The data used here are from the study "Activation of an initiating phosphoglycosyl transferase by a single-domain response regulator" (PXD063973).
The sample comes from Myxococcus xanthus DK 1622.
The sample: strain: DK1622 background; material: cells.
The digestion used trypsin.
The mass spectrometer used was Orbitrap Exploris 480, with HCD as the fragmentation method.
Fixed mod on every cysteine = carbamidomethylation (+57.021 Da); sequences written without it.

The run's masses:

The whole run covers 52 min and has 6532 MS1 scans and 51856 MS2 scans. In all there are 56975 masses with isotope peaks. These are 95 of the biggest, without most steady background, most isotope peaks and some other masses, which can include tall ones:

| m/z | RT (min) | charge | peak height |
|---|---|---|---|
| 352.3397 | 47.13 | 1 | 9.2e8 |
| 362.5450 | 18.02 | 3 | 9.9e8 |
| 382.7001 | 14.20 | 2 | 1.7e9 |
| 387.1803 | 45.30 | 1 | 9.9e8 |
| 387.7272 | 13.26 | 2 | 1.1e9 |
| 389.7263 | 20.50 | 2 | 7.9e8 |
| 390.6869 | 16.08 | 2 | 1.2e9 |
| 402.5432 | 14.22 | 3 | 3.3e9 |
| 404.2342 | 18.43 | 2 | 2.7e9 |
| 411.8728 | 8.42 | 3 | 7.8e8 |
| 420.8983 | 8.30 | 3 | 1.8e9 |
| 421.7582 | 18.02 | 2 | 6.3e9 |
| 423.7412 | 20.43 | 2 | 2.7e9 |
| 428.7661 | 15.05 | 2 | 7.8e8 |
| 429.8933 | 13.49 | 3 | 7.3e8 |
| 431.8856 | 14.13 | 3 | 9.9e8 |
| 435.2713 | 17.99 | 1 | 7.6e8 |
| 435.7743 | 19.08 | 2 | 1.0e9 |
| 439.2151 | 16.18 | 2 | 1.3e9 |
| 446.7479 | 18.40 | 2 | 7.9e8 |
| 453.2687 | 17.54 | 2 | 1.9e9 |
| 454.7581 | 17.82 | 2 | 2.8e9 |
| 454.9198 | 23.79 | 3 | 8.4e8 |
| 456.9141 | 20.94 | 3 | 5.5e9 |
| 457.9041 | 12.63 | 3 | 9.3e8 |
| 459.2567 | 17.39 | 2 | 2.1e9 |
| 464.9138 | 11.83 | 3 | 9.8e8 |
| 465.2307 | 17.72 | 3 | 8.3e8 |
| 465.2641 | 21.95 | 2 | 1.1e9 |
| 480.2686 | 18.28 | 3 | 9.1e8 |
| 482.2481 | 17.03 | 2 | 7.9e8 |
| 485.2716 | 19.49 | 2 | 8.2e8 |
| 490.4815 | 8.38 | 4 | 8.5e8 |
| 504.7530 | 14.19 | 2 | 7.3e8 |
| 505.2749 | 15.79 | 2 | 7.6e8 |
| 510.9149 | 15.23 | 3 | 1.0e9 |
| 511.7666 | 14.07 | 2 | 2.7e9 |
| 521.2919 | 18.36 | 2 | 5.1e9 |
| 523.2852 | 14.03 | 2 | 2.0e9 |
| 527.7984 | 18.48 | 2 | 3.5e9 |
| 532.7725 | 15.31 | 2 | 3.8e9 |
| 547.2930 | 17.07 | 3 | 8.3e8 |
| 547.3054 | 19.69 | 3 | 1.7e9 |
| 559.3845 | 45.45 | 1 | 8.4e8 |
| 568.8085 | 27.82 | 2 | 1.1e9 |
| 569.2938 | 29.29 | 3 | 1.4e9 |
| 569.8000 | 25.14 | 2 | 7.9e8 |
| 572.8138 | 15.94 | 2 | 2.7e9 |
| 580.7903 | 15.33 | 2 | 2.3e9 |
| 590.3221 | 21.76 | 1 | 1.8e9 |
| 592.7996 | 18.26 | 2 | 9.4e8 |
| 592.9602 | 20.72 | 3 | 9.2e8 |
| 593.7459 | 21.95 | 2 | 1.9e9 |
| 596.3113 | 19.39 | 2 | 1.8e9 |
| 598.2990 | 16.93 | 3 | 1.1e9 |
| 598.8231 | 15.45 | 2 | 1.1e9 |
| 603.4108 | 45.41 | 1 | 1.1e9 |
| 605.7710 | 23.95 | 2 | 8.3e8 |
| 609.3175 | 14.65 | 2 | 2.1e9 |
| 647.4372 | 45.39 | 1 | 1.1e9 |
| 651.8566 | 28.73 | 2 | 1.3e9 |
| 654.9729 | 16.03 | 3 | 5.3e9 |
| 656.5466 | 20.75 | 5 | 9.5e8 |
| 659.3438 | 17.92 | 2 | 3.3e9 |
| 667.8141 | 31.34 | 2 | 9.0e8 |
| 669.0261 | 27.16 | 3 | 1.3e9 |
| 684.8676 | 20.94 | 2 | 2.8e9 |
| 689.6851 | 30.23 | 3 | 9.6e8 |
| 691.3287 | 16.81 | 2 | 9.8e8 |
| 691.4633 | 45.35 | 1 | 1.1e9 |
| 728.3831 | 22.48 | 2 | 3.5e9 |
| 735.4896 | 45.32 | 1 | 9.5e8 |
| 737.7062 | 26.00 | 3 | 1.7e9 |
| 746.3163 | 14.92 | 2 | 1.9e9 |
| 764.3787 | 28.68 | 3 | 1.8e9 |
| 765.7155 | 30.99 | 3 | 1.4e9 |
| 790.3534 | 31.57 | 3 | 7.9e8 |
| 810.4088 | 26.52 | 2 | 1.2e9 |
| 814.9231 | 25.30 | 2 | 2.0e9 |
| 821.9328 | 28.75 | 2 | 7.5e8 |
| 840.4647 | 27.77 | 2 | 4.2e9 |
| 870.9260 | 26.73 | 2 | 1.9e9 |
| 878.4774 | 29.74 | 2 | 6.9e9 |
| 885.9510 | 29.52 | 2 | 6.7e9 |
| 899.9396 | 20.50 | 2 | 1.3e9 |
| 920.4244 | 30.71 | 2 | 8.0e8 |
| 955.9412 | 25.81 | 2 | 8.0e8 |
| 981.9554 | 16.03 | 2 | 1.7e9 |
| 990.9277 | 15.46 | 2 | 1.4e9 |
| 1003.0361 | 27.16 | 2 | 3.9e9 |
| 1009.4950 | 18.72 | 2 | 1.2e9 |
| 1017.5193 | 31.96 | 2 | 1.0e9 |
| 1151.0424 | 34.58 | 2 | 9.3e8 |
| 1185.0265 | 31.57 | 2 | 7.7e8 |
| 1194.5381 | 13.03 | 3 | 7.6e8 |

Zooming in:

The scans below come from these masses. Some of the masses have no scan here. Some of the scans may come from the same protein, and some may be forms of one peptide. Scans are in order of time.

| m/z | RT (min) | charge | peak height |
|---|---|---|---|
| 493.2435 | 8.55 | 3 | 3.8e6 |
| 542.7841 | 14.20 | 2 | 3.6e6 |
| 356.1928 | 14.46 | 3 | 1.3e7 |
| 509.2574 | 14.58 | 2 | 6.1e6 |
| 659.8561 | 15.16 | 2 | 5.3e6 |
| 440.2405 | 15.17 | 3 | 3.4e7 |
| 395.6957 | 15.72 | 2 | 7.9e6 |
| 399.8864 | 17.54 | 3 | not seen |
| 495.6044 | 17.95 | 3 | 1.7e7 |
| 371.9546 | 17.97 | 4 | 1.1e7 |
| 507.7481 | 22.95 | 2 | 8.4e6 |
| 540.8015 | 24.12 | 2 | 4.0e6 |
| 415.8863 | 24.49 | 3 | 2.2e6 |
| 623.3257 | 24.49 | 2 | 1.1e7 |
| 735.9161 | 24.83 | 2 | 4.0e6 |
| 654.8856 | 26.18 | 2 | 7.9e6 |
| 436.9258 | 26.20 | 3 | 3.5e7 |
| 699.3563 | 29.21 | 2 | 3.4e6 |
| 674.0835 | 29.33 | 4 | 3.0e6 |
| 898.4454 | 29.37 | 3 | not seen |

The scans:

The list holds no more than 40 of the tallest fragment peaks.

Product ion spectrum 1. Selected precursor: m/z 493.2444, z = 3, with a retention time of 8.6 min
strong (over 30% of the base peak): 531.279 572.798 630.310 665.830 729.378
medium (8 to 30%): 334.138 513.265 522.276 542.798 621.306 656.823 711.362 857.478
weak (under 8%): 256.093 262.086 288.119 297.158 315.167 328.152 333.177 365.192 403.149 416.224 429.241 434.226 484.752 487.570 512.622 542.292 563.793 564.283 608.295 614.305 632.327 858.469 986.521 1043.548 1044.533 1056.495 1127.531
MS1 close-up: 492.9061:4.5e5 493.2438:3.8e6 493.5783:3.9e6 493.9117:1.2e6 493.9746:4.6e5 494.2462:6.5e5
Sequence: not identified

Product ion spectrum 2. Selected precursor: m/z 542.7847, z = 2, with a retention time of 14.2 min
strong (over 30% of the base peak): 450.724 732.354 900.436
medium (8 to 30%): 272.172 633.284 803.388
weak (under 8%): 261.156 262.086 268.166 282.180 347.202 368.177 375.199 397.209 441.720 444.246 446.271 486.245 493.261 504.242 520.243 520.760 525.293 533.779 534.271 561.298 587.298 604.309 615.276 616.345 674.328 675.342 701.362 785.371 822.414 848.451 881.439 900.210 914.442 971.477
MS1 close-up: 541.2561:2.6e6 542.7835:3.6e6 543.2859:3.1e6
Sequence: LAPAVEEAER [99%]
Source protein: GNAT family N-acetyltransferase (MXAN_0316, Q1DFH7)
Peak assignments:
  268.166 int. PAV
  282.180 b(3)
  375.199 y(3)
  397.209 int. PAVE
  441.720 y(8)-H2O++
  450.724 y(8)++
  486.245 y(9)++
  504.242 y(4)
  533.779 p-H2O++
  534.271 p-NH3++
  615.276 y(5)-H2O
  633.284 y(5)
  732.354 y(6)
  785.371 y(7)-H2O
  803.388 y(7)
  900.436 y(8)
  971.477 y(9)

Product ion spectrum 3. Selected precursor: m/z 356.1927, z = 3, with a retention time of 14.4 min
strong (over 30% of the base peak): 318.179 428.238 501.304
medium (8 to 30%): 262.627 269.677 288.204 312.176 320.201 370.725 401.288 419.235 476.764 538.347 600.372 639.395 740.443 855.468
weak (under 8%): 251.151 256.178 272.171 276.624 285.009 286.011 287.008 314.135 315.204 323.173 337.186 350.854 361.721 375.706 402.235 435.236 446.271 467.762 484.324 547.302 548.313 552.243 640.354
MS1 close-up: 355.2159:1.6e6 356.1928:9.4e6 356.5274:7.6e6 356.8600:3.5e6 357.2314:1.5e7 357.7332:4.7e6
Sequence: GGPDTTHLLR [99%]
Source protein: Aspartate carbamoyltransferase catalytic subunit (pyrB, Q1D6L9)
Peak assignments:
  251.151 int. HL
  269.677 y(4)++
  288.204 y(2)
  314.135 int. PDT
  318.179 y(8)+++
  320.201 y(5)++
  337.186 y(9)+++
  361.721 y(6)-H2O++
  370.725 y(6)++
  401.288 y(3)
  419.235 y(7)-H2O++
  428.238 y(7)++
  467.762 y(8)-H2O++
  476.764 y(8)++
  538.347 y(4)
  552.243 int. PDTTH
  639.395 y(5)
  740.443 y(6)
  855.468 y(7)

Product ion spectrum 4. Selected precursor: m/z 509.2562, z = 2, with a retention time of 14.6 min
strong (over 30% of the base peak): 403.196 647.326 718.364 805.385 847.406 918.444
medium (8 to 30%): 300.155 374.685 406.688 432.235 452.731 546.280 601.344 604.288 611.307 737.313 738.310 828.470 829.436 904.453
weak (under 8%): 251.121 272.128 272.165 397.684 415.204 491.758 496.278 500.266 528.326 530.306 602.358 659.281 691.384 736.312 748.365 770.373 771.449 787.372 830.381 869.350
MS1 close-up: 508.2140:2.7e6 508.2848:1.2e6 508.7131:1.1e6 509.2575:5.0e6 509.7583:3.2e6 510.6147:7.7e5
Sequence: VAEATNWAR [90%]
Source protein: Probable cytosol aminopeptidase (pepA, Q1D2K4)
Peak assignments:
  300.155 b(3)
  432.235 y(3)
  546.280 y(4)
  647.326 y(5)
  718.364 y(6)
  830.381 y(7)-NH3
  847.406 y(7)
  918.444 y(8)
Likely co-fragmented peptide: STGGLAQNLR/2 at m/z 508.78, with y(4) 530.306, y(5) 601.344, y(7) 771.449, y(8) 828.470

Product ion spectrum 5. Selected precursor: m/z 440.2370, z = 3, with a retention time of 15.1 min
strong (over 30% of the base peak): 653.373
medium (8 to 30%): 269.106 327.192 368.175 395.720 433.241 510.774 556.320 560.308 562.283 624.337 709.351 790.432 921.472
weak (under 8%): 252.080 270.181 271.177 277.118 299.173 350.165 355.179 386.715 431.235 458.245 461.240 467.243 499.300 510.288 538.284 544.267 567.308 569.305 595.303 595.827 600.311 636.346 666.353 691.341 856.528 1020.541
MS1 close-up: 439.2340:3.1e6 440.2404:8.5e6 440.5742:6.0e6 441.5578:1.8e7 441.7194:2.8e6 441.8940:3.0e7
Sequence: AGAVVMHPGPINR [90%]
Source protein: Aspartate carbamoyltransferase catalytic subunit (pyrB, Q1D6L9)
Peak assignments:
  269.106 int. MH
  270.181 int. AVV
  271.177 a(4)
  299.173 b(4)
  327.192 y(6)++
  368.175 int. VMH
  395.720 y(7)++
  461.240 y(8)++
  467.243 int. VVMH
  499.300 y(4)
  510.774 y(9)++
  556.320 y(5)
  560.308 y(10)++
  595.827 y(11)++
  624.337 y(12)++
  636.346 y(6)-NH3
  653.373 y(6)
  790.432 y(7)
  921.472 y(8)
  1020.541 y(9)

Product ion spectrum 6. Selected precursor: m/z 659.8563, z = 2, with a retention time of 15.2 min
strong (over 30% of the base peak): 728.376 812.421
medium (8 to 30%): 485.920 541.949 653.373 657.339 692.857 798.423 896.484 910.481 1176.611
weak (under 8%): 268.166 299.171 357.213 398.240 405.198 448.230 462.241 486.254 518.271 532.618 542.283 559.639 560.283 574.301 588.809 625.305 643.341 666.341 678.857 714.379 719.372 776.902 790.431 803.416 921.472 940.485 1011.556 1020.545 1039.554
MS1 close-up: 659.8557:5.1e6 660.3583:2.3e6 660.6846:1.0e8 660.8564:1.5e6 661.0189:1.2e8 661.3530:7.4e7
The same neutral mass as scan 5, at another charge and at about the same time. The peaks in common include that scan's b(4), y(6), y(7), y(8) and y(9).
Sequence: AGAVVMHPGPINR [90%]
Source protein: Aspartate carbamoyltransferase catalytic subunit (pyrB, Q1D6L9)
Peak assignments:
  299.171 b(4)
  398.240 b(5)
  653.373 y(6)
  666.341 b(7)
  790.431 y(7)
  921.472 y(8)
  1020.545 y(9)

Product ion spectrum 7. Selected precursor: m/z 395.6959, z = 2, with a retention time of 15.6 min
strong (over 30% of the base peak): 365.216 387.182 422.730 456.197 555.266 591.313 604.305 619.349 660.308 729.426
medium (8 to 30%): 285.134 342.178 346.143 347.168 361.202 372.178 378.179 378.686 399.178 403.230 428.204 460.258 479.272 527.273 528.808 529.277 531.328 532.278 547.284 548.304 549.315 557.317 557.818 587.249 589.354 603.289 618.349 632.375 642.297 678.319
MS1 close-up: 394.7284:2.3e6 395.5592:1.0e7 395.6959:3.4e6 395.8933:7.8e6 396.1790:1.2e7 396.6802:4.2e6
Sequence: WGSLDGR [98%]
Source protein: Aspartate carbamoyltransferase catalytic subunit (pyrB, Q1D6L9)
Peak assignments:
  347.168 y(3)
  387.182 p-NH3++
  460.258 y(4)
  529.277 y(5)-H2O
  547.284 y(5)
  604.305 y(6)

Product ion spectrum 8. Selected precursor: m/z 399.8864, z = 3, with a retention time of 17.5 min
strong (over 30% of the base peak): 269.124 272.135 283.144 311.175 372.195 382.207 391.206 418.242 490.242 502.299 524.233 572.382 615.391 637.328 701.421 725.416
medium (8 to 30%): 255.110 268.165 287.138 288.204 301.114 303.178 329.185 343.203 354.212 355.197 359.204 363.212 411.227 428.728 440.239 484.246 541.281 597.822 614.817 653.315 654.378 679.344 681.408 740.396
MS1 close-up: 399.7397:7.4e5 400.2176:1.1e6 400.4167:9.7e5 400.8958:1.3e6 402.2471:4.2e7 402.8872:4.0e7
Sequence: VLEMATLHGAR [98%]
Source protein: Amidohydrolase domain protein (MXAN_5705, Q1D0I0)
Peak assignments:
  303.178 y(3)
  363.212 y(7)++
  428.728 y(8)++
  440.239 y(4)
  484.246 y(9)-H2O++
  541.281 y(10)-NH3++
  654.378 y(6)
  725.416 y(7)
  740.396 b(7)-H2O

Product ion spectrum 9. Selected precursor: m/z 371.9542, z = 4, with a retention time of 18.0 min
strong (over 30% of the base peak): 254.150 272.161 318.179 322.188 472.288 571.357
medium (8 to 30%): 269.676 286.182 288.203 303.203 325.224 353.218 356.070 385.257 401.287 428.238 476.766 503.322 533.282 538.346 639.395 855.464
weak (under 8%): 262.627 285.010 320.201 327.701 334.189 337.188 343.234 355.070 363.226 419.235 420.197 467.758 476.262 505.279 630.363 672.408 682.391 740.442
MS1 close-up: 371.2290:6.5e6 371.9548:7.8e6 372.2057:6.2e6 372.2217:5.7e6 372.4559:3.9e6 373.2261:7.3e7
Against scan 3, this peptide measures about 418.23 Da heavier. Shared peaks include scan 3's y(5), y(5)++, y(6), y(7), y(7)++, y(8)++, y(8)+++ and y(9)+++.
Sequence: AHLPGGPDTTHLLR [99%]
Source protein: Aspartate carbamoyltransferase catalytic subunit (pyrB, Q1D6L9)
Peak assignments:
  269.676 y(4)++
  288.203 y(2)
  318.179 y(8)+++
  320.201 y(5)++
  322.188 b(3)
  337.188 y(9)+++
  401.287 y(3)
  428.238 y(7)++
  467.758 y(8)-H2O++
  476.262 b(5)
  476.766 y(8)++
  505.279 y(9)++
  533.282 b(6)
  538.346 y(4)
  639.395 y(5)
  740.442 y(6)
  855.464 y(7)

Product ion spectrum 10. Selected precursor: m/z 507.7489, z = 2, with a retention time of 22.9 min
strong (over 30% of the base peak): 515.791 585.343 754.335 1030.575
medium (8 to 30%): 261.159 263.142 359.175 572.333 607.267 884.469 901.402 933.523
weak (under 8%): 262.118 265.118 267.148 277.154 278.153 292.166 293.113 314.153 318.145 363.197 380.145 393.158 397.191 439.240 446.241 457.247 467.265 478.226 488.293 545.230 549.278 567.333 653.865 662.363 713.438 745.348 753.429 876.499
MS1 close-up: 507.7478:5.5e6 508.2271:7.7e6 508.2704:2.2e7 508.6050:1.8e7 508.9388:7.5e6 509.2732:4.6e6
Sequence: LFFEDSTR [99%]
Source protein: Aspartate carbamoyltransferase catalytic subunit (pyrB, Q1D6L9)
Peak assignments:
  261.159 b(2)
  363.197 y(3)
  478.226 y(4)
  607.267 y(5)
  754.335 y(6)
  901.402 y(7)

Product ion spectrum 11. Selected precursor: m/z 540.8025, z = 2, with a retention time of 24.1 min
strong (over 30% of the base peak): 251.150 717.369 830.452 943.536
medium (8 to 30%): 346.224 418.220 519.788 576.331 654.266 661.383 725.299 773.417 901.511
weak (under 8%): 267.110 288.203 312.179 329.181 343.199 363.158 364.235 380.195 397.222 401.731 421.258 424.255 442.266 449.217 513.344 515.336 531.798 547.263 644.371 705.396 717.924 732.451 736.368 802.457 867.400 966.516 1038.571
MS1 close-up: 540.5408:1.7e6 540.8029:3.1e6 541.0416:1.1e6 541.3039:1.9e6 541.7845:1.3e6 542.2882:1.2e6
Sequence: HLLGIEGWR [99%]
Source protein: Aspartate carbamoyltransferase catalytic subunit (pyrB, Q1D6L9)
Peak assignments:
  251.150 b(2)
  346.224 b(3)-H2O
  364.235 b(3)
  418.220 y(3)
  421.258 b(4)
  531.798 p-H2O++
  547.263 y(4)
  717.369 y(6)
  830.452 y(7)
  943.536 y(8)
Likely co-fragmented peptide: HELCNALGILHKEEGVALR/4 at m/z 540.54, with b(2) 267.110, y(2) 288.203, b(3) 380.195, y(6) 644.371, b(5) 654.266, y(7) 773.417, y(8) 901.511, y(9) 1038.571

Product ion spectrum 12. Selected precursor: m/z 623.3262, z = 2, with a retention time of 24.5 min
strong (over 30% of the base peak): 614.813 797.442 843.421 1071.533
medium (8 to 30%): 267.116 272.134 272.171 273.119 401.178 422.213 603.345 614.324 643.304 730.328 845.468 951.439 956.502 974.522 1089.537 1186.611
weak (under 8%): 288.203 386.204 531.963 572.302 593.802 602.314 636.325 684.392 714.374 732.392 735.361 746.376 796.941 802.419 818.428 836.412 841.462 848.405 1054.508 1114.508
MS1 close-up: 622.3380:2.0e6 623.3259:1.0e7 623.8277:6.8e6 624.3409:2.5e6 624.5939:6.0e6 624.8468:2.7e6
Sequence: RDELESLLDR [99%]
Source protein: Aspartate carbamoyltransferase catalytic subunit (pyrB, Q1D6L9)
Peak assignments:
  272.134 b(2)
  273.119 y(2)-NH3
  386.204 y(3)-NH3
  401.178 b(3)
  422.213 b(7)++
  603.345 y(5)
  614.324 p-H2O++
  614.813 p-NH3++
  643.304 b(5)
  714.374 y(6)-H2O
  730.328 b(6)
  732.392 y(6)
  843.421 b(7)
  845.468 y(7)
  956.502 b(8)
  974.522 y(8)
  1054.508 b(9)-NH3
  1071.533 b(9)
  1089.537 y(9)

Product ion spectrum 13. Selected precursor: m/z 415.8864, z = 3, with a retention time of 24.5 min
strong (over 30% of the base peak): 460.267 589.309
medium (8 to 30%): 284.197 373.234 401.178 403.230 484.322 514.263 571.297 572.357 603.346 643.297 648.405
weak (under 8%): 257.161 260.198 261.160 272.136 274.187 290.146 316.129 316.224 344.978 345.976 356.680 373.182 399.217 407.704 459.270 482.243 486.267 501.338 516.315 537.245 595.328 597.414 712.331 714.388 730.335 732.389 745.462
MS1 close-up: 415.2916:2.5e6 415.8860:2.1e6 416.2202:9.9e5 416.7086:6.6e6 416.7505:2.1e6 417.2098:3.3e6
Same neutral mass as scan 12, in a different charge state and at about the same time. Shared peaks include scan 12's b(2), b(3), b(6), y(5) and y(6).
Sequence: RDELESLLDR [99%]
Source protein: Aspartate carbamoyltransferase catalytic subunit (pyrB, Q1D6L9)
Peak assignments:
  272.136 b(2)
  290.146 y(2)
  373.182 a(3)
  401.178 b(3)
  403.230 y(3)
  486.267 a(4)
  514.263 b(4)
  516.315 y(4)
  603.346 y(5)
  712.331 b(6)-H2O
  730.335 b(6)
  732.389 y(6)

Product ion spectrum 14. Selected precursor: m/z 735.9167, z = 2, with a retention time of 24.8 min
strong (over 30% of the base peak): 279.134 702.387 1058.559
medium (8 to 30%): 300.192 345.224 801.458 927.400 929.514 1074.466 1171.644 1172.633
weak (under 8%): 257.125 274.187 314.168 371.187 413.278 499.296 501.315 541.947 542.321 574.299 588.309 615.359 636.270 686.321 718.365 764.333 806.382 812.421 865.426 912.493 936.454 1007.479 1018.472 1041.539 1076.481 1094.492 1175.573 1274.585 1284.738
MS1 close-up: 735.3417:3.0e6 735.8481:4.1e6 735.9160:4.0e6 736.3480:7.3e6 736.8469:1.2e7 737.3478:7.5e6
Sequence: SVILEQVSNGVAVR [99%]
Source protein: Aspartate carbamoyltransferase catalytic subunit (pyrB, Q1D6L9)
Peak assignments:
  274.187 y(2)
  300.192 b(3)
  345.224 y(3)
  413.278 b(4)
  501.315 y(5)
  542.321 b(5)
  615.359 y(6)
  702.387 y(7)
  801.458 y(8)
  912.493 y(9)-NH3
  929.514 y(9)
  1041.539 y(10)-NH3
  1058.559 y(10)
  1171.644 y(11)
  1284.738 y(12)
Likely co-fragmented peptide: TPSLFYQGMEGSR/2 at m/z 736.85, with y(7) 764.333, y(8) 927.400, y(9) 1074.466, y(11) 1274.585

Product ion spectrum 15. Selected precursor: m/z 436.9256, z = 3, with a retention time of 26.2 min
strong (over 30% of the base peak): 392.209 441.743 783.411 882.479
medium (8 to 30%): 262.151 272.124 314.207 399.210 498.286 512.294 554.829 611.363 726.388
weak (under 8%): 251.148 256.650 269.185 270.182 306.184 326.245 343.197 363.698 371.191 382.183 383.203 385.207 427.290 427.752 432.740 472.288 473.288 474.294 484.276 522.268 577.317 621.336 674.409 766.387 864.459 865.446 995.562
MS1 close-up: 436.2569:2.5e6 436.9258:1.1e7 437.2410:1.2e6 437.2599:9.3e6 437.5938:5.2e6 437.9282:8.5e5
Sequence: TVLIVGDVLHSR [99%]
Source protein: Aspartate carbamoyltransferase catalytic subunit (pyrB, Q1D6L9)
Peak assignments:
  251.148 int. LH
  256.650 y(4)++
  262.151 y(2)
  270.182 int. IVG
  272.124 int. VGD
  306.184 y(5)++
  314.207 b(3)
  326.245 int. VLI
  363.698 y(6)++
  371.191 int. VGDV
  382.183 y(3)-NH3
  383.203 y(7)-H2O++
  385.207 int. IVGD
  392.209 y(7)++
  399.210 y(3)
  427.290 b(4)
  432.740 y(8)-H2O++
  441.743 y(8)++
  498.286 y(9)++
  512.294 y(4)
  554.829 y(10)++
  611.363 y(5)
  726.388 y(6)
  766.387 y(7)-NH3
  783.411 y(7)
  865.446 y(8)-NH3
  882.479 y(8)
  995.562 y(9)

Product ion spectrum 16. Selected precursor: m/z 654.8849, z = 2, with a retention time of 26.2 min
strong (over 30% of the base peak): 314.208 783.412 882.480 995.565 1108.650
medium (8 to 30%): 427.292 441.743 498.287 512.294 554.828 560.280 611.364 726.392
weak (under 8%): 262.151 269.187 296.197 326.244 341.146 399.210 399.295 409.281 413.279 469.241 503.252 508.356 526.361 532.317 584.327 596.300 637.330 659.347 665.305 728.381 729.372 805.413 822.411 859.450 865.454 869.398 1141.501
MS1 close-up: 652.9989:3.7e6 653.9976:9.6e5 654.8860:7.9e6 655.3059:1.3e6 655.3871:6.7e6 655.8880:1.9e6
The same neutral mass as scan 15, in a different charge state and at about the same time. Shared peaks include that scan's y(5), y(6), y(7), y(8), y(8)++, y(9), y(9)++ and y(10)++.
Sequence: TVLIVGDVLHSR [99%]
Source protein: Aspartate carbamoyltransferase catalytic subunit (pyrB, Q1D6L9)
Peak assignments:
  262.151 y(2)
  296.197 b(3)-H2O
  314.208 b(3)
  326.244 int. VLI
  399.210 y(3)
  399.295 a(4)
  409.281 b(4)-H2O
  427.292 b(4)
  441.743 y(8)++
  498.287 y(9)++
  508.356 b(5)-H2O
  512.294 y(4)
  526.361 b(5)
  554.828 y(10)++
  611.364 y(5)
  726.392 y(6)
  783.412 y(7)
  865.454 y(8)-NH3
  882.480 y(8)
  995.565 y(9)
  1108.650 y(10)
Likely co-fragmented peptide: NAHSATTWSGQYVGGAEAR/3 at m/z 654.97, with y(6) 560.280, y(7) 659.347, y(8) 822.411, b(11) 1141.501

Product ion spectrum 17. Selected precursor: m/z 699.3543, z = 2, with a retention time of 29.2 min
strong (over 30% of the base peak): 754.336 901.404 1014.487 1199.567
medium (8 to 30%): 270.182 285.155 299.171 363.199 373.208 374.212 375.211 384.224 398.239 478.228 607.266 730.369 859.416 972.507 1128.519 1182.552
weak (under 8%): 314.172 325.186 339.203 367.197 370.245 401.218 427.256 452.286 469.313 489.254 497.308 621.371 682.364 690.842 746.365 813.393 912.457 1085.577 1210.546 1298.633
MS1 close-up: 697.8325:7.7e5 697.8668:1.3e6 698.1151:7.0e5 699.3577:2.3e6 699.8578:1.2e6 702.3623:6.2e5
Compared with scan 10, the neutral mass is about 383.21 Da heavier. Recurring here: that scan's y(3), y(4), y(5), y(6) and y(7).
Sequence: VVANLFFEDSTR [99%]
Source protein: Aspartate carbamoyltransferase catalytic subunit (pyrB, Q1D6L9)
Peak assignments:
  270.182 b(3)
  285.155 int. VAN
  299.171 int. ANL
  363.199 y(3)
  367.197 b(4)-NH3
  384.224 b(4)
  398.239 int. VANL
  469.313 a(5)
  478.228 y(4)
  497.308 b(5)
  607.266 y(5)
  690.842 p-NH3++
  754.336 y(6)
  901.404 y(7)
  1014.487 y(8)
  1182.552 y(10)-NH3
  1199.567 y(10)
  1298.633 y(11)

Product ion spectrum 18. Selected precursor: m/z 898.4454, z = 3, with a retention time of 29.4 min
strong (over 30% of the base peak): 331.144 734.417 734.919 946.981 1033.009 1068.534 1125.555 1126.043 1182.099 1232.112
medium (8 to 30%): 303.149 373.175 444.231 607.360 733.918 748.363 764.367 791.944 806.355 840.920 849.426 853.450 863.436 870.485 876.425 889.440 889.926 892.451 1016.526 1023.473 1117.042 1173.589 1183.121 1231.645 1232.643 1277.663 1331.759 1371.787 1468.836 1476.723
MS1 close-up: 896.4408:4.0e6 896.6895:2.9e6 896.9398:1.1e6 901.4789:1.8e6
Sequence: CAVINAGDGTHEHPSQALLDAFTLR [90%]
Source protein: Aspartate carbamoyltransferase catalytic subunit (pyrB, Q1D6L9)
Peak assignments:
  303.149 a(3)
  331.144 b(3)
  444.231 b(4)
  607.360 y(5)
  892.451 p-H2O+++
  946.981 y(17)++
  1033.009 y(19)++
  1068.534 y(20)++
  1117.042 y(21)-NH3++
  1125.555 y(21)++
  1173.589 y(22)-NH3++
  1182.099 y(22)++

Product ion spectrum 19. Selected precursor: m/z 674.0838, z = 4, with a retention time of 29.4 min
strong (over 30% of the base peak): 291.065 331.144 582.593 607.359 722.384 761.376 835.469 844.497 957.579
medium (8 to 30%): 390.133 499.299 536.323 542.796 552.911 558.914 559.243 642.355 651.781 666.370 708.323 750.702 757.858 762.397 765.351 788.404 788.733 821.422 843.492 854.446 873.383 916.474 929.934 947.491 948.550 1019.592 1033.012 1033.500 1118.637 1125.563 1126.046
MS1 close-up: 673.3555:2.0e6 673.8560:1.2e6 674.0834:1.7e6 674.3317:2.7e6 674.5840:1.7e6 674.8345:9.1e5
The same neutral mass as scan 18, in a different charge state and at about the same time. Shared peaks include scan 18's b(3), y(5), y(19)++ and y(21)++.
Sequence: CAVINAGDGTHEHPSQALLDAFTLR [90%]
Source protein: Aspartate carbamoyltransferase catalytic subunit (pyrB, Q1D6L9)
Peak assignments:
  331.144 b(3)
  536.323 y(4)
  558.914 b(16)+++
  582.593 b(17)+++
  607.359 y(5)
  666.370 y(12)++
  722.384 y(6)
  750.702 y(21)+++
  788.404 y(22)+++
  788.733 y(22)+++ M+1
  821.422 y(23)+++
  835.469 y(7)
  873.383 b(17)++
  929.934 b(18)++
  948.550 y(8)
  1019.592 y(9)
  1033.012 y(19)++
  1125.563 y(21)++

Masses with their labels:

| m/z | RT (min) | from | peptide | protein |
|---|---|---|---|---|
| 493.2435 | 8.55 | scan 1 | unassigned | - |
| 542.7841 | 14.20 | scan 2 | LAPAVEEAER | GNAT family N-acetyltransferase (Q1DFH7) |
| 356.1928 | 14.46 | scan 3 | GGPDTTHLLR | pyrB |
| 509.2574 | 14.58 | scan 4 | VAEATNWAR | pepA |
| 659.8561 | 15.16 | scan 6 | AGAVVMHPGPINR | pyrB |
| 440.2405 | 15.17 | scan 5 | AGAVVMHPGPINR | pyrB |
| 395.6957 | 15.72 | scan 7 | WGSLDGR | pyrB |
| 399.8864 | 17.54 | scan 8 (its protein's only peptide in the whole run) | VLEMATLHGAR | Amidohydrolase domain protein (Q1D0I0) (rests on one peptide) |
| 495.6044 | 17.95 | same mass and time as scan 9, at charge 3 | AHLPGGPDTTHLLR | pyrB |
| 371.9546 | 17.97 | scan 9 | AHLPGGPDTTHLLR | pyrB |
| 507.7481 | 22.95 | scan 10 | LFFEDSTR | pyrB |
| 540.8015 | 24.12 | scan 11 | HLLGIEGWR | pyrB |
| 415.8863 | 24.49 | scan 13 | RDELESLLDR | pyrB |
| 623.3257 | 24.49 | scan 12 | RDELESLLDR | pyrB |
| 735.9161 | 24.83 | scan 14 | SVILEQVSNGVAVR | pyrB |
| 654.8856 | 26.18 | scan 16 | TVLIVGDVLHSR | pyrB |
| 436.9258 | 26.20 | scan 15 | TVLIVGDVLHSR | pyrB |
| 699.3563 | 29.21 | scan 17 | VVANLFFEDSTR | pyrB |
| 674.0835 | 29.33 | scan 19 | CAVINAGDGTHEHPSQALLDAFTLR | pyrB |
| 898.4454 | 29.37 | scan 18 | CAVINAGDGTHEHPSQALLDAFTLR | pyrB |

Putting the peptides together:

- Scans 3, 5, 6, 7, 9, 10, 11, 12, 13, 14, 15, 16, 17, 18 and 19: 11 peptides of Aspartate carbamoyltransferase catalytic subunit (pyrB, Q1D6L9). These scans cover residues 3-21, 24-37, 40-51, 117-141, 144-162, 249-261 and 275-288 of its 297 residues.